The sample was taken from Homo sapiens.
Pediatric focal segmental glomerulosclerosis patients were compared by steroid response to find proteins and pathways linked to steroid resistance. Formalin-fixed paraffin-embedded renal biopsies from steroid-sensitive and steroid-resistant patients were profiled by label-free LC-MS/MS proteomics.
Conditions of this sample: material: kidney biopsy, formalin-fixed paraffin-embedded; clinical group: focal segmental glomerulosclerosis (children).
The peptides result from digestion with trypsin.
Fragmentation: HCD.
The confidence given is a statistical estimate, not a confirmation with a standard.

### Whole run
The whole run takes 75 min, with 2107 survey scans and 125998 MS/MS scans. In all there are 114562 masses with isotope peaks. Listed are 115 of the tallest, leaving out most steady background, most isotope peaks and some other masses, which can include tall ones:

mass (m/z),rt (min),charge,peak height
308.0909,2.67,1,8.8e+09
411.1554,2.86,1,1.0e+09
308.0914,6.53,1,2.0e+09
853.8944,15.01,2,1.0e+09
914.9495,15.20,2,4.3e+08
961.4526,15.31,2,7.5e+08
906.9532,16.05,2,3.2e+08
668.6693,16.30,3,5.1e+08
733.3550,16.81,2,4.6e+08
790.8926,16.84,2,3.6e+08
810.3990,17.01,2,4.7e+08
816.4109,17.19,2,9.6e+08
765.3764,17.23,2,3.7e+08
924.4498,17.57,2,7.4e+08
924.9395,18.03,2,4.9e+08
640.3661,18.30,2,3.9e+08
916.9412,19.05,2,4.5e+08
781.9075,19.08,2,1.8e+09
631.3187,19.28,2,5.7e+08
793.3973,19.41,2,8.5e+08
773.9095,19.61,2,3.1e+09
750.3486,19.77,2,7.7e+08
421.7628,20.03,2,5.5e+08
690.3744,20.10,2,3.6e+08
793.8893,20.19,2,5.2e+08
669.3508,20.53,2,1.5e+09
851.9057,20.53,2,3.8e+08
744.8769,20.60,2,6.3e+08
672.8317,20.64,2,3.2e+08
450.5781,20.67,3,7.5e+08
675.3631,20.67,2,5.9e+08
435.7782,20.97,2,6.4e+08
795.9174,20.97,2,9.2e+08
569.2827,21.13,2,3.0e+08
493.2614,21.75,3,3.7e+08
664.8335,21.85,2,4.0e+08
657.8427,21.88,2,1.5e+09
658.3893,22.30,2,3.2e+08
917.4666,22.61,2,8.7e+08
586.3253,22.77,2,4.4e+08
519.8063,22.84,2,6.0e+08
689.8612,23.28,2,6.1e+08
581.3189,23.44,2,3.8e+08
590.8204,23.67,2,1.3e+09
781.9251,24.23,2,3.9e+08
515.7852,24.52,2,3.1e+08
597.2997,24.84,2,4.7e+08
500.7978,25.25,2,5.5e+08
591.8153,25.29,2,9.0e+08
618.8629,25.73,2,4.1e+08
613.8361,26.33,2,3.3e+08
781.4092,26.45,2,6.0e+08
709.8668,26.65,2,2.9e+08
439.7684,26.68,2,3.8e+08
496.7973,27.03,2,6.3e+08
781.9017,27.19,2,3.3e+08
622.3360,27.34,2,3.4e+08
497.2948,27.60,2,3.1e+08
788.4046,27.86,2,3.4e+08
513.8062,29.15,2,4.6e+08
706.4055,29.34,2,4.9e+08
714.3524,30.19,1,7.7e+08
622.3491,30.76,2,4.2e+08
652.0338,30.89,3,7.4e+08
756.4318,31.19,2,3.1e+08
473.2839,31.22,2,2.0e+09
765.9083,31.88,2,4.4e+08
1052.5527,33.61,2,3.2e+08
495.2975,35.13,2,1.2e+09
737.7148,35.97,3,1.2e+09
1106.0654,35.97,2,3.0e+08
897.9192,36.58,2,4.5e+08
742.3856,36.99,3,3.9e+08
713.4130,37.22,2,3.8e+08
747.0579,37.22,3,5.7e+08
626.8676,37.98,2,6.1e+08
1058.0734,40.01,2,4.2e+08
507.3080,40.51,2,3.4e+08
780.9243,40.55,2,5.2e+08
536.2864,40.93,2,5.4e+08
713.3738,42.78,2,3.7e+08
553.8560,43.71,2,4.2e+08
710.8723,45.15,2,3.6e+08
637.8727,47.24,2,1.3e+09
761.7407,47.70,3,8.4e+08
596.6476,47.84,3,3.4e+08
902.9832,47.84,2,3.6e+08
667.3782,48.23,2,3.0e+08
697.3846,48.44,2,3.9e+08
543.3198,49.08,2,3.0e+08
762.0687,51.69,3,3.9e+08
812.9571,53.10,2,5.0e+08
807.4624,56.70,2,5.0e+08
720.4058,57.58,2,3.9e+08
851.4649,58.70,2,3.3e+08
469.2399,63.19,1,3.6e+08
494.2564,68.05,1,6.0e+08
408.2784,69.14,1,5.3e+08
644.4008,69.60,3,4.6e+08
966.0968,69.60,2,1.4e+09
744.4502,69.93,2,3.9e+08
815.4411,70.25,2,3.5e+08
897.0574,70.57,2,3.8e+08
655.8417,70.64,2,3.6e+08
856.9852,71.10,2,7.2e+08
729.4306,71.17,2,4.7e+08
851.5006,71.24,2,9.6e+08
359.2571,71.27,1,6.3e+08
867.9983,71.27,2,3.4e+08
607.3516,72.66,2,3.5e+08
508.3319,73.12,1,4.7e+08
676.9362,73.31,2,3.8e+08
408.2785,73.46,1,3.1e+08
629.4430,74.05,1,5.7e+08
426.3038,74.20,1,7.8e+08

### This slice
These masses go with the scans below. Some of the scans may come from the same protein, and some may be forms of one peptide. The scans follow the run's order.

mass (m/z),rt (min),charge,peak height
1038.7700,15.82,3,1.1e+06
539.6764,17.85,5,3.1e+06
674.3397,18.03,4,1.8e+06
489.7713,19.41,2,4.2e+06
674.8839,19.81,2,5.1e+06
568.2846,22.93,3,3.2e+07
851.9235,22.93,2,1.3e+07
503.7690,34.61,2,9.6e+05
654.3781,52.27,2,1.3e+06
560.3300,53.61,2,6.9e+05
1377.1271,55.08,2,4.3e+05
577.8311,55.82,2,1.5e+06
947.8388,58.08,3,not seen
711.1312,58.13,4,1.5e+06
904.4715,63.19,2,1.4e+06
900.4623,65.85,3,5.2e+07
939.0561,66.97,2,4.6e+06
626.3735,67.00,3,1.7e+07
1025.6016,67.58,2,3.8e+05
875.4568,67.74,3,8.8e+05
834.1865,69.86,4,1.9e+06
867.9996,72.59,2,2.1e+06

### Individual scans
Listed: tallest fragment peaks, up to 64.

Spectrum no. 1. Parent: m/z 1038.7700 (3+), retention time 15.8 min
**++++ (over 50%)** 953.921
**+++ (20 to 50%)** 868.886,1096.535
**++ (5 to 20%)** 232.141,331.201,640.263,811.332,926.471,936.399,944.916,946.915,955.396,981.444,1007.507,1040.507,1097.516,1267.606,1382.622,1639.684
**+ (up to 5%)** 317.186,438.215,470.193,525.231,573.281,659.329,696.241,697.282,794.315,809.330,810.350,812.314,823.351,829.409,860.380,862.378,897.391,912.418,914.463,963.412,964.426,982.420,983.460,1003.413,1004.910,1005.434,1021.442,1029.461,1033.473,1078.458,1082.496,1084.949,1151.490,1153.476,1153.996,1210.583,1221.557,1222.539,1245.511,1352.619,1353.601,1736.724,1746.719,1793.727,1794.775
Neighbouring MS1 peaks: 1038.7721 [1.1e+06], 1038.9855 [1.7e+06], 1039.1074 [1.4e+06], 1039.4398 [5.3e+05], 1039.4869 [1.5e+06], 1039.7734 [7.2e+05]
Fragment matches: {"232.141": "y2", "573.281": "y10²⁺", "696.241": "b6", "809.330": "b7", "823.351": "y15²⁺", "936.399": "y17²⁺", "1084.949": "y19²⁺", "1153.476": "y20²⁺"}
Candidates, best first:
1. C[+57.0215]EHSQ[-17.0265]ALHC[+57.0215]HPEAC[+57.0215]GPDATC[+57.0215]VNRPDGR (35%)
From: Basement membrane-specific heparan sulfate proteoglycan core protein (HSPG2, P98160), if the peptide is right

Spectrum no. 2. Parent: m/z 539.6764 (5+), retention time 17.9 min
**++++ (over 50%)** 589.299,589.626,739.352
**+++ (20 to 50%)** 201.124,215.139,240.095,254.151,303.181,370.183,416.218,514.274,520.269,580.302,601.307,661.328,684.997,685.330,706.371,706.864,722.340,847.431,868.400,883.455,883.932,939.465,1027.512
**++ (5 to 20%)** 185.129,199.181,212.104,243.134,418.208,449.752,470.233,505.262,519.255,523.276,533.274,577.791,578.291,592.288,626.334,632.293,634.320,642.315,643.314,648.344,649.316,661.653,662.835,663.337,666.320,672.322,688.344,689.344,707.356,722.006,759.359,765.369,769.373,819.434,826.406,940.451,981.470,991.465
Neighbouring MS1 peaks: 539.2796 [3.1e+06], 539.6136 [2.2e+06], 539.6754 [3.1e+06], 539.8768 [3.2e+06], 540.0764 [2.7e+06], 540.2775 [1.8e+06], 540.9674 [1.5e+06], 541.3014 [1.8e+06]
Fragment matches: {"201.124": "b2", "254.151": "b3-H2O", "303.181": "y3", "370.183": "y7²⁺", "418.208": "y4", "589.299": "y16³⁺", "661.328": "y18³⁺", "684.997": "y19³⁺", "685.330": "y19³⁺ isotope", "722.340": "y7-NH3", "739.352": "y7", "826.406": "y15-NH3²⁺", "868.400": "y8", "883.455": "y16²⁺", "939.465": "y17-NH3²⁺", "981.470": "y9", "991.465": "y18²⁺"}
Candidates, best first:
1. VTALEQASEPPRPAEHLEPSHDAGR (90%)
From: Multimerin-2 (MMRN2, Q9H8L6)

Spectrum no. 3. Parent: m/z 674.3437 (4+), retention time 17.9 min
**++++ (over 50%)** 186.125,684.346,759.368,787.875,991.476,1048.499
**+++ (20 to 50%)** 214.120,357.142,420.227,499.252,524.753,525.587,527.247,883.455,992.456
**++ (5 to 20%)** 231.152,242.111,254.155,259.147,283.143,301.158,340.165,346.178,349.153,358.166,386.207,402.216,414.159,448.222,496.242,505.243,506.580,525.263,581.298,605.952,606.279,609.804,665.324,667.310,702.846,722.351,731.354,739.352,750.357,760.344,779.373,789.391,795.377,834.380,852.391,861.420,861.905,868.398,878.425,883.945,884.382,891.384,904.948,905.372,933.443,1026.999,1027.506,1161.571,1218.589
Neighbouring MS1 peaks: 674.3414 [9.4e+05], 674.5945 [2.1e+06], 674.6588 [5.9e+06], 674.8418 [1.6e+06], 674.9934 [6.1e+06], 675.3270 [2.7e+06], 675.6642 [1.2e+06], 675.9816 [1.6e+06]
Same neutral mass as scan 2, at another charge and at about the same time. Shared peaks include that scan's y7, y8, y16²⁺ and y18²⁺.
Fragment matches: {"739.352": "y7", "868.398": "y8", "883.455": "y16²⁺", "991.476": "y18²⁺", "1026.999": "y19²⁺", "1027.506": "y19²⁺ isotope"}
Candidates, best first:
1. VTALEQASEPPRPAEHLEPSHDAGR (60%)
From: Multimerin-2 (MMRN2, Q9H8L6), if the peptide is right

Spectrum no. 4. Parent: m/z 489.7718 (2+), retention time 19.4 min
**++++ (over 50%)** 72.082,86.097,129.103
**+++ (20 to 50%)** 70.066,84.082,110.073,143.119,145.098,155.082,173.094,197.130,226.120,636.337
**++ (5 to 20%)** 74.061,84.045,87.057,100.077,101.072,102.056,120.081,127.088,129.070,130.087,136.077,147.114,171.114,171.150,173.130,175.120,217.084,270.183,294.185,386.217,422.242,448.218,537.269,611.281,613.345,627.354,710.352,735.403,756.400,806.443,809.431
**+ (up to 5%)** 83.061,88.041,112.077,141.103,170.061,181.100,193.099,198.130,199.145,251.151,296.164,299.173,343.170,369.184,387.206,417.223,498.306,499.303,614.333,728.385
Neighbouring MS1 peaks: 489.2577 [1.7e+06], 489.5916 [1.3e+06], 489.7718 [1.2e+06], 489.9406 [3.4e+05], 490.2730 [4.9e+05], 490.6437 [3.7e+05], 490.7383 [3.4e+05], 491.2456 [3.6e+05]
Fragment matches: {"72.082": "imm. V", "74.061": "imm. T", "84.082": "imm. K-NH3", "88.041": "imm. D", "120.081": "imm. F", "129.103": "y1-H2O", "130.087": "y1-NH3", "145.098": "a2", "147.114": "y1", "155.082": "b2-H2O", "173.094": "b2", "226.120": "b3-H2O", "270.183": "internal-AVV", "294.185": "y2", "422.242": "y4", "537.269": "y5", "636.337": "y6", "735.403": "y7", "806.443": "y8"}
Candidates, best first:
1. ATAVVDGAFK (99%)
From: Peroxiredoxin-2 (PRDX2, P32119)

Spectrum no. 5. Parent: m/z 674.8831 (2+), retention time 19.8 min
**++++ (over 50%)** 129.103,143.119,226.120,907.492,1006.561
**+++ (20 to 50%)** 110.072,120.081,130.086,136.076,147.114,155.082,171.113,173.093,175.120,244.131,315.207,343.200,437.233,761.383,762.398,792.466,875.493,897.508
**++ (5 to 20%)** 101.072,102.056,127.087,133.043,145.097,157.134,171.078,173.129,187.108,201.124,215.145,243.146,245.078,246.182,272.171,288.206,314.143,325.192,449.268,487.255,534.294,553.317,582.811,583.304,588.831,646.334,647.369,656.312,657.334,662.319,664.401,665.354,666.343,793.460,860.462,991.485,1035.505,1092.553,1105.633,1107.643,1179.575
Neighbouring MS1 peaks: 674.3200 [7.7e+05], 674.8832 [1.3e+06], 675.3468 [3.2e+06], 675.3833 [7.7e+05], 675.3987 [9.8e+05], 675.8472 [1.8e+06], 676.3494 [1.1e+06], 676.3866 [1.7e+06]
Compared with scan 4, this peptide measures about 370.22 Da heavier. Recurring here: scan 4's b2 and y1. Shifted by that mass: scan 4's y2 to 664.401 (y5 here), y4 to 792.466 (y7 here), y5 to 907.492 (y8 here), y6 to 1006.561 (y9 here), y7 to 1105.633 (y10 here).
Fragment matches: {"102.056": "imm. E", "120.081": "imm. F", "129.103": "y1-H2O", "130.086": "y1-NH3", "145.097": "a2", "147.114": "y1", "155.082": "b2-H2O", "173.093": "b2", "226.120": "b3-H2O", "244.131": "b3", "246.182": "y2", "315.207": "a4", "325.192": "b4-H2O", "343.200": "b4", "553.317": "y10²⁺", "588.831": "y11²⁺", "647.369": "y5-NH3", "664.401": "y5", "792.466": "y7", "907.492": "y8", "1006.561": "y9", "1105.633": "y10"}
Candidates, best first:
1. ATAVVDGAFK[+14.0157]EVK (65%)
2. ATAVVDGAFKE[+14.0157]VK (25%)
Same sequence; the site is what is uncertain.
From: Peroxiredoxin-2 (PRDX2, P32119)

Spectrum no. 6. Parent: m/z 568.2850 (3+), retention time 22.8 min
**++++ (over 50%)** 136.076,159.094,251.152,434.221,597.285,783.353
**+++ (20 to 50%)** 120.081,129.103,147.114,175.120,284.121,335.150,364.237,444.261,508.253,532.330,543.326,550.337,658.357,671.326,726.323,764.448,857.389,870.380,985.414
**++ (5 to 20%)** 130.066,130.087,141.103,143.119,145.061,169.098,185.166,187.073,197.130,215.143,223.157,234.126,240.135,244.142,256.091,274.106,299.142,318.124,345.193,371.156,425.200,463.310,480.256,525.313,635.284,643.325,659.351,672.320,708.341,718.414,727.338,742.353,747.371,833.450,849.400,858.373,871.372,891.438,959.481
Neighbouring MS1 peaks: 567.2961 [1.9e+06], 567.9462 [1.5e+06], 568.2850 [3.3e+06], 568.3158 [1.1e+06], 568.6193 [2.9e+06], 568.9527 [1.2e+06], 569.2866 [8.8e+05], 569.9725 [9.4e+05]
Fragment matches: {"136.076": "imm. Y", "141.103": "internal-PA-CO", "145.061": "internal-SG", "169.098": "internal-PA", "175.120": "y1", "187.073": "internal-AD", "223.157": "a2", "251.152": "b2", "274.106": "internal-ADS", "299.142": "y4²⁺", "318.124": "y2-NH3", "335.150": "y2", "364.237": "b3", "371.156": "internal-SPAD", "434.221": "y3", "463.310": "b4", "480.256": "b10-H2O²⁺", "532.330": "b5-H2O", "550.337": "b5", "597.285": "y4", "726.323": "y5", "783.353": "y6", "833.450": "b8", "870.380": "y7", "985.414": "y8"}
Candidates, best first:
1. LHLVSPADSGEYVC[+57.0215]R (99%)
From: Basement membrane-specific heparan sulfate proteoglycan core protein (HSPG2, P98160)

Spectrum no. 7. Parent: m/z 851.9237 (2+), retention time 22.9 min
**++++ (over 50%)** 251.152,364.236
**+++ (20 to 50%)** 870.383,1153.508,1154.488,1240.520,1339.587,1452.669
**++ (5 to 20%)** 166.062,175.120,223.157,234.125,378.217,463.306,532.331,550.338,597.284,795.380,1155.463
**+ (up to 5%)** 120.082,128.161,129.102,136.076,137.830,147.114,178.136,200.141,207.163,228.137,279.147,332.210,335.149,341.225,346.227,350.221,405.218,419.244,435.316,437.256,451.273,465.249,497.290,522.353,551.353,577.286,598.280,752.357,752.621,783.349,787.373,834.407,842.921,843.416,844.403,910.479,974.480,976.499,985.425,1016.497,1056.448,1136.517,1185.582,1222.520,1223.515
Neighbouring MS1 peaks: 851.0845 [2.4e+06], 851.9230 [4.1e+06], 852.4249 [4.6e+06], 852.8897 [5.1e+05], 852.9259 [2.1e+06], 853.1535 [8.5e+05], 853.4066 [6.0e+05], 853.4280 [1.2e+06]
Same neutral mass as scan 6, in a different charge state and at about the same time. Shared peaks include scan 6's b3, b4, b5, y1, y2, y4, y6 and y7.
Fragment matches: {"136.076": "imm. Y", "175.120": "y1", "223.157": "a2", "251.152": "b2", "335.149": "y2", "346.227": "b3-H2O", "350.221": "internal-HLV", "364.236": "b3", "437.256": "internal-HLVS", "463.306": "b4", "532.331": "b5-H2O", "550.338": "b5", "597.284": "y4", "783.349": "y6", "795.380": "y14²⁺", "842.921": "prec-H2O²⁺", "843.416": "prec-H2O²⁺ isotope", "870.383": "y7", "1056.448": "y9", "1153.508": "y10", "1222.520": "y11-H2O", "1223.515": "y11-NH3"}
Candidates, best first:
1. LHLVSPADSGEYVC[+57.0215]R (99%)
From: Basement membrane-specific heparan sulfate proteoglycan core protein (HSPG2, P98160)

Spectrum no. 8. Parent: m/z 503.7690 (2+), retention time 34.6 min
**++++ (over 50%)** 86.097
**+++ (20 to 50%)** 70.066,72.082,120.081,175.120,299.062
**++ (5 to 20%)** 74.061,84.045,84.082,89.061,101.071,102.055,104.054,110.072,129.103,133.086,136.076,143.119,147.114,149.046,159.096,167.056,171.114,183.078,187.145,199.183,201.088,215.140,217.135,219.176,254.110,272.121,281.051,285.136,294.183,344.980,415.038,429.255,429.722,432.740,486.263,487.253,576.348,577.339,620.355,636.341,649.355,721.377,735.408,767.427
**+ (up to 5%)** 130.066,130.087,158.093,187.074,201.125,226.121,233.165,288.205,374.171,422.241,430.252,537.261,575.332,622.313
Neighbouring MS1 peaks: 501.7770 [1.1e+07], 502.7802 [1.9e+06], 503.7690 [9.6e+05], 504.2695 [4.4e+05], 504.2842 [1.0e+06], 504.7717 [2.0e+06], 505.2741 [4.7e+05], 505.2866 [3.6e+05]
Relative to scan 4, this peptide measures about 27.99 Da heavier. The peaks in common include scan 4's y1, y2, y4, y5, y6 and y7. Moved by the same mass: that scan's b2 to 201.088.
Fragment matches: {"72.082": "imm. V", "74.061": "imm. T", "84.082": "imm. K-NH3", "120.081": "imm. F", "129.103": "y1-H2O", "130.087": "y1-NH3", "147.114": "y1", "183.078": "b2-H2O", "201.088": "b2", "254.110": "b3-H2O", "272.121": "b3", "294.183": "y2", "422.241": "y4", "537.261": "y5", "636.341": "y6", "735.408": "y7"}
Candidates, best first:
1. [+27.9949]-ATAVVDGAFK (70%)
From: Peroxiredoxin-2 (PRDX2, P32119), if the peptide is right

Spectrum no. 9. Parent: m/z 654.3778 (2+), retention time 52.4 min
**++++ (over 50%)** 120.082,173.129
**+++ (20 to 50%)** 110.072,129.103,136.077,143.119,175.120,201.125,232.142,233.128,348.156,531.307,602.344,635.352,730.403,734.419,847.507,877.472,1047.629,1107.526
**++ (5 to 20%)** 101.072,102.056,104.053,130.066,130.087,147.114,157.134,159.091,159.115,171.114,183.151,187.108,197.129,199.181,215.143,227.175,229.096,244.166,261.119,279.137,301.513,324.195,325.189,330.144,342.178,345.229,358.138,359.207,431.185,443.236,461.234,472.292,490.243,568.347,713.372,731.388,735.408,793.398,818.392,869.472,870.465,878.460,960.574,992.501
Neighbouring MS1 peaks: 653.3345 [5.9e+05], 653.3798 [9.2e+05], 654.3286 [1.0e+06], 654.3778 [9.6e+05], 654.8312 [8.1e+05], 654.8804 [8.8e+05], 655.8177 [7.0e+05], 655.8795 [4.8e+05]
Fragment matches: {"136.077": "imm. Y", "175.120": "y1", "233.128": "a2", "261.119": "b2", "330.144": "b3-H2O", "342.178": "y3-NH3", "348.156": "b3", "359.207": "y3", "443.236": "b4-H2O", "461.234": "b4", "472.292": "y4", "635.352": "y5", "734.419": "y6", "847.507": "y7", "960.574": "y8", "1047.629": "y9"}
Candidates, best first:
1. PYSLLVYIPSR (99%)
From: 1,4-alpha-glucan-branching enzyme (GBE1, Q04446)

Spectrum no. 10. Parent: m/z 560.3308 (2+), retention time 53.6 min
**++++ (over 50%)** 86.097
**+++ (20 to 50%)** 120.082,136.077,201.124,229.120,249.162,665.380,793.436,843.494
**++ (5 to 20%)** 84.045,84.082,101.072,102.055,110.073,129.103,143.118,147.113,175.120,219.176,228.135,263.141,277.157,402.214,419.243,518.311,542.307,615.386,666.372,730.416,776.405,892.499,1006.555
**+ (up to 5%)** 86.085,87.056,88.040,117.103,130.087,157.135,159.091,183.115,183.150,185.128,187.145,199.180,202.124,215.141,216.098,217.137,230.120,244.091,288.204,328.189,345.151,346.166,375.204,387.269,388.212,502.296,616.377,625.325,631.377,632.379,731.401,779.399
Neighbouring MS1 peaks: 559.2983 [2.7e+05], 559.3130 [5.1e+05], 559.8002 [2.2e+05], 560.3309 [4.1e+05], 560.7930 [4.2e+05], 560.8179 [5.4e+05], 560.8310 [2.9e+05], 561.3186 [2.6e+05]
Fragment matches: {"86.097": "imm. L/I", "88.040": "imm. D", "136.077": "imm. Y", "175.120": "y1", "249.162": "a2", "277.157": "b2", "288.204": "y2", "387.269": "y3", "502.296": "y4", "615.386": "y5", "730.416": "y6", "843.494": "y7", "1006.555": "y8"}
Candidates, best first:
1. LYLDLDVIR (99%)
From: Multimerin-2 (MMRN2, Q9H8L6)
Likely interfering peptide: DIVQFVPFR (2+), giving b2 229.120, b3 328.189, y3 419.243, y4 518.311, y5 665.380, y6 793.436

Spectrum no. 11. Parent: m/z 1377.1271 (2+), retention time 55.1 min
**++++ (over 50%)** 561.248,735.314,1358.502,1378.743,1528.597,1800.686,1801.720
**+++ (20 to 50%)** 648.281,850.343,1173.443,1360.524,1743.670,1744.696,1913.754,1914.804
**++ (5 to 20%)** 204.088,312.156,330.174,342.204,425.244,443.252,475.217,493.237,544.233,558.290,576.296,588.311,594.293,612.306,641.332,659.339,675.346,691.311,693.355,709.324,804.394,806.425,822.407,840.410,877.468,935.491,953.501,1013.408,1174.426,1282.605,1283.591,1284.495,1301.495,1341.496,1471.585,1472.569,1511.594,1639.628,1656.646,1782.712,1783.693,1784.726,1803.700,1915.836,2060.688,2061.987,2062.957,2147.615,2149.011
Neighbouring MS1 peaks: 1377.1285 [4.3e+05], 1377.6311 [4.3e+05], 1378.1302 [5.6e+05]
Fragment matches: {"342.204": "b3", "425.244": "b4-H2O", "443.252": "b4", "561.248": "y4", "588.311": "b5-H2O", "648.281": "y5", "675.346": "b6-H2O", "693.355": "b6", "735.314": "y6", "822.407": "b7-H2O", "840.410": "b7", "850.343": "y7", "935.491": "b8-H2O", "953.501": "b8", "1013.408": "y8", "1173.443": "y9", "1301.495": "y10", "1341.496": "y11-NH3", "1358.502": "y11", "1471.585": "y12", "1511.594": "y13-NH3", "1528.597": "y13", "1639.628": "y14-NH3", "1782.712": "y16-H2O", "1783.693": "y16-NH3"}
Candidates, best first:
1. LDLTYSFLGSQGIGQC[+57.0215]YDSSPC[+57.0215]ER (99%)
From: Basement membrane-specific heparan sulfate proteoglycan core protein (HSPG2, P98160)

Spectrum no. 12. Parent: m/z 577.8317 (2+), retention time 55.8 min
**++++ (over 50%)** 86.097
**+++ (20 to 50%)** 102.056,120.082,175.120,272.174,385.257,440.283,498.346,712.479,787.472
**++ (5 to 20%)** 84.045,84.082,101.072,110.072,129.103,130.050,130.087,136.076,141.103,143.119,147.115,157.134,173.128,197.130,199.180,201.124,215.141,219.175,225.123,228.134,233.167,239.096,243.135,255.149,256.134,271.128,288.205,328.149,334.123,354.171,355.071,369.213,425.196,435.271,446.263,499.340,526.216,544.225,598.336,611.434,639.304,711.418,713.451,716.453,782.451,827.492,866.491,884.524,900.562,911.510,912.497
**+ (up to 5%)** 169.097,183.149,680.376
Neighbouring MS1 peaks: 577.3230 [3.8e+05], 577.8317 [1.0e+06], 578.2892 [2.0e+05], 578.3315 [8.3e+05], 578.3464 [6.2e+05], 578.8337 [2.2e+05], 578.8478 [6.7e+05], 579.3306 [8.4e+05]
Fragment matches: {"84.045": "imm. E-H2O", "86.097": "imm. L/I", "102.056": "imm. E", "175.120": "y1", "197.130": "internal-TL-H2O", "215.141": "internal-TL", "243.135": "a2", "255.149": "y2-NH3", "271.128": "b2", "272.174": "y2", "328.149": "b3", "385.257": "y3", "498.346": "y4", "526.216": "b5-H2O", "544.225": "b5", "611.434": "y5", "639.304": "b6-H2O", "712.479": "y6", "827.492": "y7", "884.524": "y8"}
Candidates, best first:
1. [+27.9949]-LEGDTLIIPR (90%)
From: Basement membrane-specific heparan sulfate proteoglycan core protein (HSPG2, P98160)

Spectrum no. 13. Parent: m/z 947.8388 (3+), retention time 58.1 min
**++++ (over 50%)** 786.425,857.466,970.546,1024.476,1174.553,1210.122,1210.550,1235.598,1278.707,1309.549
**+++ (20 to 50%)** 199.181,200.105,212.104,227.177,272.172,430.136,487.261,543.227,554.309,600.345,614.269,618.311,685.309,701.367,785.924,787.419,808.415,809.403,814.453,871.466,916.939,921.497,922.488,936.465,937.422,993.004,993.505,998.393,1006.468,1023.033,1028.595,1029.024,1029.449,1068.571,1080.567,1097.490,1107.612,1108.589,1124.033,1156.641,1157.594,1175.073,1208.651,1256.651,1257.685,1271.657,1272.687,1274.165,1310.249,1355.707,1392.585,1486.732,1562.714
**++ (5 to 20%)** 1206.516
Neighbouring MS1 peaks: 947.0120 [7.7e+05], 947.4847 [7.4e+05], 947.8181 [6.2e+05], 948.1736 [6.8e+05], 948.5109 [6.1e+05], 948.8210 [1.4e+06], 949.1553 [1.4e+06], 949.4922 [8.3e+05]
Fragment matches: {"272.172": "y2", "487.261": "y4", "554.309": "y9²⁺", "600.345": "y5", "701.367": "b6", "785.924": "y13²⁺", "786.425": "y6", "808.415": "b15-H2O²⁺", "814.453": "b7", "857.466": "y7", "871.466": "b8", "936.465": "b17²⁺", "970.546": "b9", "993.004": "b18²⁺", "993.505": "b18²⁺ isotope", "1107.612": "y9", "1156.641": "b11", "1208.651": "y10", "1271.657": "b12", "1355.707": "y11", "1486.732": "b14"}
Candidates, best first:
1. K[+14.0157]LGC[+57.0215]EVLGVSVDSQFTHLAWINTPR (65%)
2. KLGC[+57.0215]E[+14.0157]VLGVSVDSQFTHLAWINTPR (20%)
Same sequence; the site is what is uncertain.
From: Peroxiredoxin-2 (PRDX2, P32119)

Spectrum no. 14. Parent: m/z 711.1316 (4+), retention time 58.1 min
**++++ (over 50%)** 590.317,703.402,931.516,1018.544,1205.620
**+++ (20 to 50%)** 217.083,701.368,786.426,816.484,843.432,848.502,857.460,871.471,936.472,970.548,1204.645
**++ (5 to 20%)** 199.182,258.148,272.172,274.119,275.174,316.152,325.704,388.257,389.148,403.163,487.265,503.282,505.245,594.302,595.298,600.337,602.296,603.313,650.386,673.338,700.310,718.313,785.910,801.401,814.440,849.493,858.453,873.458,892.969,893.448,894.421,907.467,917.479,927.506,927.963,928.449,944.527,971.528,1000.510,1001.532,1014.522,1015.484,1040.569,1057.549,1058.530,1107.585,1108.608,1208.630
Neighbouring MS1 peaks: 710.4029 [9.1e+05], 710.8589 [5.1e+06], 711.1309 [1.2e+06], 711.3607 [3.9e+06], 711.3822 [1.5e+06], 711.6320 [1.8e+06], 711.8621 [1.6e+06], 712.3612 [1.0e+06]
Fragment matches: {"272.172": "y2", "389.148": "internal-C[+57.0215]EV", "487.265": "y4", "600.337": "y5", "602.296": "b5", "701.368": "b6", "785.910": "y13²⁺", "786.426": "y6", "814.440": "b7", "843.432": "y14²⁺", "857.460": "y7", "871.471": "b8", "892.969": "y15²⁺", "927.963": "b17-NH3²⁺", "936.472": "b17²⁺", "970.548": "b9", "1014.522": "y18²⁺", "1107.585": "y9", "1208.630": "y10"}
Candidates, best first:
1. K[+14.0157]LGC[+57.0215]EVLGVSVDSQFTHLAWINTPR (65%)
2. KLGC[+57.0215]E[+14.0157]VLGVSVDSQFTHLAWINTPR (25%)
Same sequence; the site is what is uncertain.
From: Peroxiredoxin-2 (PRDX2, P32119)

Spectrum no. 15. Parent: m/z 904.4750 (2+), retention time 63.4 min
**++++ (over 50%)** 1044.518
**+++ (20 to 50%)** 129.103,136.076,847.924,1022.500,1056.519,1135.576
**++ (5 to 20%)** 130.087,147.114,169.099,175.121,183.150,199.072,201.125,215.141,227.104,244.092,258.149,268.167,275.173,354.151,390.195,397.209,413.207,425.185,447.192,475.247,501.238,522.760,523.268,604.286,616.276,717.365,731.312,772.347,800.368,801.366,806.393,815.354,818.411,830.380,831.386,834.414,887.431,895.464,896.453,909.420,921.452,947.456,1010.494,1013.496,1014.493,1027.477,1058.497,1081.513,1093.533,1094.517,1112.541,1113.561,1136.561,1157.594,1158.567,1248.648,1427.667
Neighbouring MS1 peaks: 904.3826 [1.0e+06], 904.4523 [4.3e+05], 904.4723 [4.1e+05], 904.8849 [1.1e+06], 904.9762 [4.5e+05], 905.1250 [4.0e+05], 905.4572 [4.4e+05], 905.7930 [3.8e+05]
Fragment matches: {"175.121": "y1", "447.192": "b4", "834.414": "y7", "895.464": "prec-H2O²⁺", "921.452": "y8", "1022.500": "y9", "1135.576": "y10"}
Candidates, best first:
1. FPSDLLLTSSSGELWR (90%)
From: Cytosolic arginine sensor for mTORC1 subunit 1 (CASTOR1, Q8WTX7)

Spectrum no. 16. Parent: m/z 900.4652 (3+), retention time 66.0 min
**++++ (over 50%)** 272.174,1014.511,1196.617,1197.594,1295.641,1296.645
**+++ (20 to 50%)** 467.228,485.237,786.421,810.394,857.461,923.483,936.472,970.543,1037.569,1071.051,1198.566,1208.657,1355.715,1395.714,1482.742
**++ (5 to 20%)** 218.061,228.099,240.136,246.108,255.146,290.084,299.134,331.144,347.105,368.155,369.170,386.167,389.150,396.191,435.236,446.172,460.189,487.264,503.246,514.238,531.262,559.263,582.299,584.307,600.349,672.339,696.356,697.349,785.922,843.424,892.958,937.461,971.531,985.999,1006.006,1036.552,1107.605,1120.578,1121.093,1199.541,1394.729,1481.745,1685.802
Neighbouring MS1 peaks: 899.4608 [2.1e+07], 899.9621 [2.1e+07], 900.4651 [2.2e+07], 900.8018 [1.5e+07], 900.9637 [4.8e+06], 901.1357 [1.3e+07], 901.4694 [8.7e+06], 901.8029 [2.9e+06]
Fragment matches: {"255.146": "y2-NH3", "272.174": "y2", "331.144": "b3", "347.105": "internal-GC[+57.0215]E", "389.150": "internal-C[+57.0215]EV", "446.172": "internal-GC[+57.0215]EV", "460.189": "b4", "487.264": "y4", "514.238": "internal-QFTH", "531.262": "a5", "559.263": "b5", "600.349": "y5", "672.339": "b6", "785.922": "y13²⁺", "786.421": "y6", "843.424": "y14²⁺", "857.461": "y7", "892.958": "y15²⁺", "936.472": "y16²⁺", "970.543": "y8", "985.999": "y17²⁺", "1006.006": "y18-NH3²⁺", "1014.511": "b10", "1071.051": "y19²⁺", "1107.605": "y9", "1120.578": "y20²⁺", "1198.566": "b12-H2O", "1208.657": "y10", "1355.715": "y11"}
Candidates, best first:
1. LGC[+57.0215]EVLGVSVDSQFTHLAWINTPR (99%)
From: Peroxiredoxin-2 (PRDX2, P32119)
Likely interfering peptide: SGTASVVC[+57.0215]LLNNFYPR (2+), giving b3 246.108, y3 435.236, b6 503.246, y6 810.394, y8 1036.552, y11 1394.729

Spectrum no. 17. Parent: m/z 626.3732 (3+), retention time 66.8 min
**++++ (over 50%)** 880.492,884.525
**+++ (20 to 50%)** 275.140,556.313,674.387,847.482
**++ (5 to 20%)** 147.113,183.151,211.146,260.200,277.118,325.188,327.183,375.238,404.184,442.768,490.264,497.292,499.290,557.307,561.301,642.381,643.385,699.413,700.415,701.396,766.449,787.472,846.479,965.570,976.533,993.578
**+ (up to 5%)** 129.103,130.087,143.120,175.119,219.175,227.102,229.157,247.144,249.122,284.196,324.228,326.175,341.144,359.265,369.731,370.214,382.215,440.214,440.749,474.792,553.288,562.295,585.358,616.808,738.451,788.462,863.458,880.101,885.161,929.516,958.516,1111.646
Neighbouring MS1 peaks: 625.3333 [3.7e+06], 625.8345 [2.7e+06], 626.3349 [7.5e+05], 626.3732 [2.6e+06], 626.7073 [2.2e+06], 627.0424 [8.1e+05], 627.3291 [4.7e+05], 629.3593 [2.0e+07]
Fragment matches: {"175.119": "y1", "183.151": "internal-PL-CO", "211.146": "internal-PL", "324.228": "internal-IPL", "325.188": "internal-PLN", "327.183": "b7²⁺", "375.238": "y3", "440.749": "b9²⁺", "442.768": "y8²⁺", "490.264": "y4", "497.292": "b10²⁺", "499.290": "b5", "556.313": "b6", "561.301": "y5", "674.387": "y6", "738.451": "a8", "766.449": "b8", "787.472": "y7", "863.458": "b9-NH3", "880.492": "b9", "884.525": "y8", "993.578": "b10", "1111.646": "y10"}
Candidates, best first:
1. K[+14.0157]EGGLGPLNIPLLADVTR (60%)
2. KE[+14.0157]GGLGPLNIPLLADVTR (30%)
Same sequence; the site is what is uncertain.
From: Peroxiredoxin-2 (PRDX2, P32119)

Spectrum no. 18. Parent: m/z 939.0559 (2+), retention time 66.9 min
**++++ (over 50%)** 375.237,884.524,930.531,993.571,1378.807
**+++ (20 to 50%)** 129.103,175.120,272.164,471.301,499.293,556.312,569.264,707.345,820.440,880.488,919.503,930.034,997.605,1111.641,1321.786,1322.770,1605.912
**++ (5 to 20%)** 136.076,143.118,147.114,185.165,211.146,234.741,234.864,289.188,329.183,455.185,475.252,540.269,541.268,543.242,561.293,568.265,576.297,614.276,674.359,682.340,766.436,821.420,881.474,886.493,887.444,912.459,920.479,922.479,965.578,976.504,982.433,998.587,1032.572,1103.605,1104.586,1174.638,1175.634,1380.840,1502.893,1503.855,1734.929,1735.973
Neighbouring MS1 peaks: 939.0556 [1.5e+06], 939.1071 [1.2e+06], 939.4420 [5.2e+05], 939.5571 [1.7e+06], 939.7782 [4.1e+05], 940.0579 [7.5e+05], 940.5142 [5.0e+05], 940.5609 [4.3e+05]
Fragment matches: {"175.120": "y1", "211.146": "internal-PL", "272.164": "b2", "329.183": "b3", "375.237": "y3", "499.293": "b5", "556.312": "b6", "561.293": "y5", "766.436": "b8", "880.488": "b9", "884.524": "y8", "930.034": "prec-H2O²⁺", "930.531": "prec-NH3²⁺", "965.578": "a10", "993.571": "b10", "997.605": "y9", "1111.641": "y10", "1321.786": "y12", "1378.807": "y13", "1605.912": "y16"}
Candidates, best first:
1. K[+14.0157]EGGLGPLNIPLLADVTR (70%)
2. KE[+14.0157]GGLGPLNIPLLADVTR (20%)
Same sequence; the site is what is uncertain.
From: Peroxiredoxin-2 (PRDX2, P32119)

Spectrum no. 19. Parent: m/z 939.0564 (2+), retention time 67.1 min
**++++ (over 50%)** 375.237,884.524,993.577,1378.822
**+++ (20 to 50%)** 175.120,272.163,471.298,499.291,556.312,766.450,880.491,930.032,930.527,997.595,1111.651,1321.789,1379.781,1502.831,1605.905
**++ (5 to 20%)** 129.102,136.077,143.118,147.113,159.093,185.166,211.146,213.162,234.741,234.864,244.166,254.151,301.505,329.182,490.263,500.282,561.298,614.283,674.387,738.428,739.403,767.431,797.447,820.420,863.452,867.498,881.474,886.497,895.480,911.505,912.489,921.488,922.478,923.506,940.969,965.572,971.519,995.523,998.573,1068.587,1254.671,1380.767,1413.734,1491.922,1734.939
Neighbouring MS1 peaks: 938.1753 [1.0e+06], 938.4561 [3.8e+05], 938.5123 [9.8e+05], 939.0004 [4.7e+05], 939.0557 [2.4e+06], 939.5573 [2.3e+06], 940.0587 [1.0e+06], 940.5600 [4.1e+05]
Fragment matches: {"175.120": "y1", "211.146": "internal-PL", "244.166": "a2", "254.151": "b2-H2O", "272.163": "b2", "329.182": "b3", "375.237": "y3", "471.298": "a5", "490.263": "y4", "499.291": "b5", "556.312": "b6", "561.298": "y5", "674.387": "y6", "766.450": "b8", "867.498": "y8-NH3", "880.491": "b9", "884.524": "y8", "930.527": "prec-NH3²⁺", "993.577": "b10", "997.595": "y9", "1111.651": "y10", "1321.789": "y12", "1378.822": "y13"}
Candidates, best first:
1. K[+14.0157]EGGLGPLNIPLLADVTR (70%)
2. KE[+14.0157]GGLGPLNIPLLADVTR (20%)
Same sequence; the site is what is uncertain.
From: Peroxiredoxin-2 (PRDX2, P32119)

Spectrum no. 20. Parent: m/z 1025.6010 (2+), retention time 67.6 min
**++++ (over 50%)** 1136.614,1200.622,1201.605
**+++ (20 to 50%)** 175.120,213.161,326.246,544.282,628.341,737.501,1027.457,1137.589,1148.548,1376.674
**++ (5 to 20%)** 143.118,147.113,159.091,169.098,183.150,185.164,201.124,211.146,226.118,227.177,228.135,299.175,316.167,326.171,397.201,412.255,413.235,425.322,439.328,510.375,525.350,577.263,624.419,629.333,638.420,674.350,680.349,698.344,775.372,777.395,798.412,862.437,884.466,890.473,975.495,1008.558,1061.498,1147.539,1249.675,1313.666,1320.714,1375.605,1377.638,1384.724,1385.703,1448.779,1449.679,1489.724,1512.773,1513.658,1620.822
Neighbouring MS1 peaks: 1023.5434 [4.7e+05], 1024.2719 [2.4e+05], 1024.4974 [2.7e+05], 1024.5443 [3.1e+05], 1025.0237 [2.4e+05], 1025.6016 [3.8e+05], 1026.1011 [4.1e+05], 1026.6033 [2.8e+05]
Fragment matches: {"175.120": "y1", "185.164": "a2", "213.161": "b2", "299.175": "internal-VQA", "326.246": "b3", "412.255": "internal-LVQA", "439.328": "b4", "628.341": "y5", "737.501": "b7", "775.372": "y6", "798.412": "y7-CH4SO", "975.495": "y8", "1136.614": "y10-CH4SO", "1200.622": "y10", "1313.666": "y11", "1384.724": "y12", "1448.779": "y13-CH4SO", "1512.773": "y13"}
Candidates, best first:
1. VLLLVQALPQISM[+15.9949]PQEVR (98%)
From: Basement membrane-specific heparan sulfate proteoglycan core protein (HSPG2, P98160)

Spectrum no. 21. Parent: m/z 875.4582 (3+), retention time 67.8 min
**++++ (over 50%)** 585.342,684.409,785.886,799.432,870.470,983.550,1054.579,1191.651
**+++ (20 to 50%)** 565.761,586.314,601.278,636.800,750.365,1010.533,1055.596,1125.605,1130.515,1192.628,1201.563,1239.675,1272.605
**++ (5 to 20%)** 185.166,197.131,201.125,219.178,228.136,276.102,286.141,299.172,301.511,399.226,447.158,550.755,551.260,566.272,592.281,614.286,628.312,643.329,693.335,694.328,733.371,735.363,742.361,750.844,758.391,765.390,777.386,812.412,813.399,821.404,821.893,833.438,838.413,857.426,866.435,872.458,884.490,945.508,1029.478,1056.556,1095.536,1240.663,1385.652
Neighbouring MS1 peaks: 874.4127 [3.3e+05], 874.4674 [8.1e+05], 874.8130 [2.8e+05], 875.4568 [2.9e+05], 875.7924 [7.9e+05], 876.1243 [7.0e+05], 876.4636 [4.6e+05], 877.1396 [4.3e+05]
Fragment matches: {"197.131": "internal-VP", "228.136": "internal-LN", "286.141": "internal-ADV", "299.172": "internal-ALN", "399.226": "internal-LADV", "565.761": "b10²⁺", "585.342": "y5", "592.281": "b11-H2O²⁺", "601.278": "b11²⁺", "636.800": "b12²⁺", "684.409": "y6", "693.335": "b13²⁺", "750.365": "b14²⁺", "785.886": "b15²⁺", "799.432": "y7", "821.404": "b16²⁺", "838.413": "b8", "870.470": "y8", "983.550": "y9", "1054.579": "y10", "1125.605": "y11", "1130.515": "b10", "1201.563": "b11", "1239.675": "y12", "1272.605": "b12", "1385.652": "b13"}
Candidates, best first:
1. TPAARPEDYEAALNAALADVPELAR (99%)
From: 1,4-alpha-glucan-branching enzyme (GBE1, Q04446)

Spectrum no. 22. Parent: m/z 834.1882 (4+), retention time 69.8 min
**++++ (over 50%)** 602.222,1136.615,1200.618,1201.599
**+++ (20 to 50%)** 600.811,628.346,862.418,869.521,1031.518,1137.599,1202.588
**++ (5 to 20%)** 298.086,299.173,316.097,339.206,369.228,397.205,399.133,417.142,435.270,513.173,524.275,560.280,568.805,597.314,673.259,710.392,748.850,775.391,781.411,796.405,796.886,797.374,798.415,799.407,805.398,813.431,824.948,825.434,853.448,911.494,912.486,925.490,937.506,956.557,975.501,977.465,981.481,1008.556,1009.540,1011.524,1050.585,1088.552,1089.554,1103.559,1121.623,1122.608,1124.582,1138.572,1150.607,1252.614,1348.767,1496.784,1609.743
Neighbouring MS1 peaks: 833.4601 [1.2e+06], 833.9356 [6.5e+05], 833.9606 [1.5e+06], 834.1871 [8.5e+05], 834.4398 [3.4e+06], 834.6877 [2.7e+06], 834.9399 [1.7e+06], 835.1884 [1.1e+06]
Fragment matches: {"298.086": "b3-H2O", "299.173": "internal-VQA", "316.097": "b3", "339.206": "internal-LPQ", "399.133": "b4-H2O", "417.142": "b4", "513.173": "b5-H2O", "600.811": "y10²⁺", "602.222": "b6", "628.346": "y5", "673.259": "b7", "748.850": "b15²⁺", "775.391": "y6", "796.886": "b16-NH3²⁺", "798.415": "y7-CH4SO", "805.398": "b16²⁺", "862.418": "y7", "911.494": "y25³⁺", "975.501": "y8", "1103.559": "y9", "1136.615": "y10-CH4SO", "1200.618": "y10", "1609.743": "b16"}
Candidates, best first:
1. C[+39.9949]TATNAAGTTQSHVLLLVQALPQISM[+15.9949]PQEVR (40%)
From: Basement membrane-specific heparan sulfate proteoglycan core protein (HSPG2, P98160), if the peptide is right

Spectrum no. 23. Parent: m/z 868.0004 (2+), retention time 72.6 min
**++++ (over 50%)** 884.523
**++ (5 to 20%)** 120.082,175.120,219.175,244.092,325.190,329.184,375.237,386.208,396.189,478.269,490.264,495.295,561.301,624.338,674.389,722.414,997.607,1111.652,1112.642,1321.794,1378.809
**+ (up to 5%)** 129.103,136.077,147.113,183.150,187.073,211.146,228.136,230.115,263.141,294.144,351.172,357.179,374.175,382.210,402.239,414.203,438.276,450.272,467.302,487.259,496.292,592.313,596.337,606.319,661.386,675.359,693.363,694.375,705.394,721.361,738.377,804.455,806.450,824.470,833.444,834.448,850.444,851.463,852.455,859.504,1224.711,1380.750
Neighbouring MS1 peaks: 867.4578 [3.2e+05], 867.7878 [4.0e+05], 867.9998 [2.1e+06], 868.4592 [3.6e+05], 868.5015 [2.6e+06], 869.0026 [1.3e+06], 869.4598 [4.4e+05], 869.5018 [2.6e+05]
Fragment matches: {"175.120": "y1", "183.150": "internal-PL-CO", "187.073": "b2", "211.146": "internal-PL", "228.136": "internal-LN", "244.092": "b3", "325.190": "internal-PLN", "329.184": "a4", "357.179": "b4", "375.237": "y3", "382.210": "internal-GPLN", "386.208": "a5", "396.189": "b5-H2O", "414.203": "b5", "490.264": "y4", "561.301": "y5", "606.319": "b7-H2O", "624.338": "b7", "661.386": "y12²⁺", "674.389": "y6", "721.361": "b8-NH3", "738.377": "b8", "833.444": "b9-H2O", "834.448": "b9-NH3", "851.463": "b9", "884.523": "y8", "997.607": "y9", "1111.652": "y10", "1321.794": "y12", "1378.809": "y13"}
Candidates, best first:
1. EGGLGPLNIPLLADVTR (99%)
From: Peroxiredoxin-2 (PRDX2, P32119)

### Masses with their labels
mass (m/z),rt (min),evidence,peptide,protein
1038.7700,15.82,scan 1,C[+57.0215]EHSQ[-17.0265]ALHC[+57.0215]HPEAC[+57.0215]GPDATC[+57.0215]VNRPDGR (only a guess),"HSPG2, if the peptide is right"
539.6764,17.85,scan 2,VTALEQASEPPRPAEHLEPSHDAGR,MMRN2
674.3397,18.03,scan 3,VTALEQASEPPRPAEHLEPSHDAGR (uncertain),"MMRN2, if the peptide is right"
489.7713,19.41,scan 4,ATAVVDGAFK,PRDX2
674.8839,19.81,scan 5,ATAVVDGAFK[+14.0157]EVK (site uncertain),PRDX2
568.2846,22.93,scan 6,LHLVSPADSGEYVC[+57.0215]R,HSPG2
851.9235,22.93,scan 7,LHLVSPADSGEYVC[+57.0215]R,HSPG2
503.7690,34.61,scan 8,[+27.9949]-ATAVVDGAFK (uncertain),"PRDX2, if the peptide is right"
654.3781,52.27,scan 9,PYSLLVYIPSR,GBE1
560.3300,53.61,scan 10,LYLDLDVIR,MMRN2
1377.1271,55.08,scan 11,LDLTYSFLGSQGIGQC[+57.0215]YDSSPC[+57.0215]ER,HSPG2
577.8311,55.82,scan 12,[+27.9949]-LEGDTLIIPR,HSPG2
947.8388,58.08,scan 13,K[+14.0157]LGC[+57.0215]EVLGVSVDSQFTHLAWINTPR (site uncertain),PRDX2
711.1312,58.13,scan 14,K[+14.0157]LGC[+57.0215]EVLGVSVDSQFTHLAWINTPR (site uncertain),PRDX2
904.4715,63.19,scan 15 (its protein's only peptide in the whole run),FPSDLLLTSSSGELWR,CASTOR1 (rests on one peptide)
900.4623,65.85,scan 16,LGC[+57.0215]EVLGVSVDSQFTHLAWINTPR,PRDX2
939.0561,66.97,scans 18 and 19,K[+14.0157]EGGLGPLNIPLLADVTR (site uncertain),PRDX2
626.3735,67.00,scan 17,K[+14.0157]EGGLGPLNIPLLADVTR (site uncertain),PRDX2
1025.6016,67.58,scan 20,VLLLVQALPQISM[+15.9949]PQEVR,HSPG2
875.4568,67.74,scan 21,TPAARPEDYEAALNAALADVPELAR,GBE1
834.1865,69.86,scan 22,C[+39.9949]TATNAAGTTQSHVLLLVQALPQISM[+15.9949]PQEVR (only a guess),"HSPG2, if the peptide is right"
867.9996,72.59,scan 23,EGGLGPLNIPLLADVTR,PRDX2

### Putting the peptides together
- Scans 2 and 10: 2 peptides of Multimerin-2 (MMRN2, Q9H8L6). These scans cover residues 497-505 and 662-686 of its 949 residues. Scan 3 may belong here too.
- Scans 4, 5, 13, 14, 16, 17, 18, 19 and 23: 6 peptides of Peroxiredoxin-2 (PRDX2, P32119). These scans cover residues 17-29 and 67-109 of its 198 residues. Scan 8 may belong here too.
- Scans 6, 7, 11, 12 and 20: 4 peptides of Basement membrane-specific heparan sulfate proteoglycan core protein (HSPG2, P98160). These scans cover residues 2978-2992, 3258-3267, 3568-3585 and 4087-4110 of its 4391 residues. Scans 1 and 22 may belong here too.
- Scans 9 and 21: 2 peptides of 1,4-alpha-glucan-branching enzyme (GBE1, Q04446). These scans cover residues 6-30 and 680-690 of its 702 residues.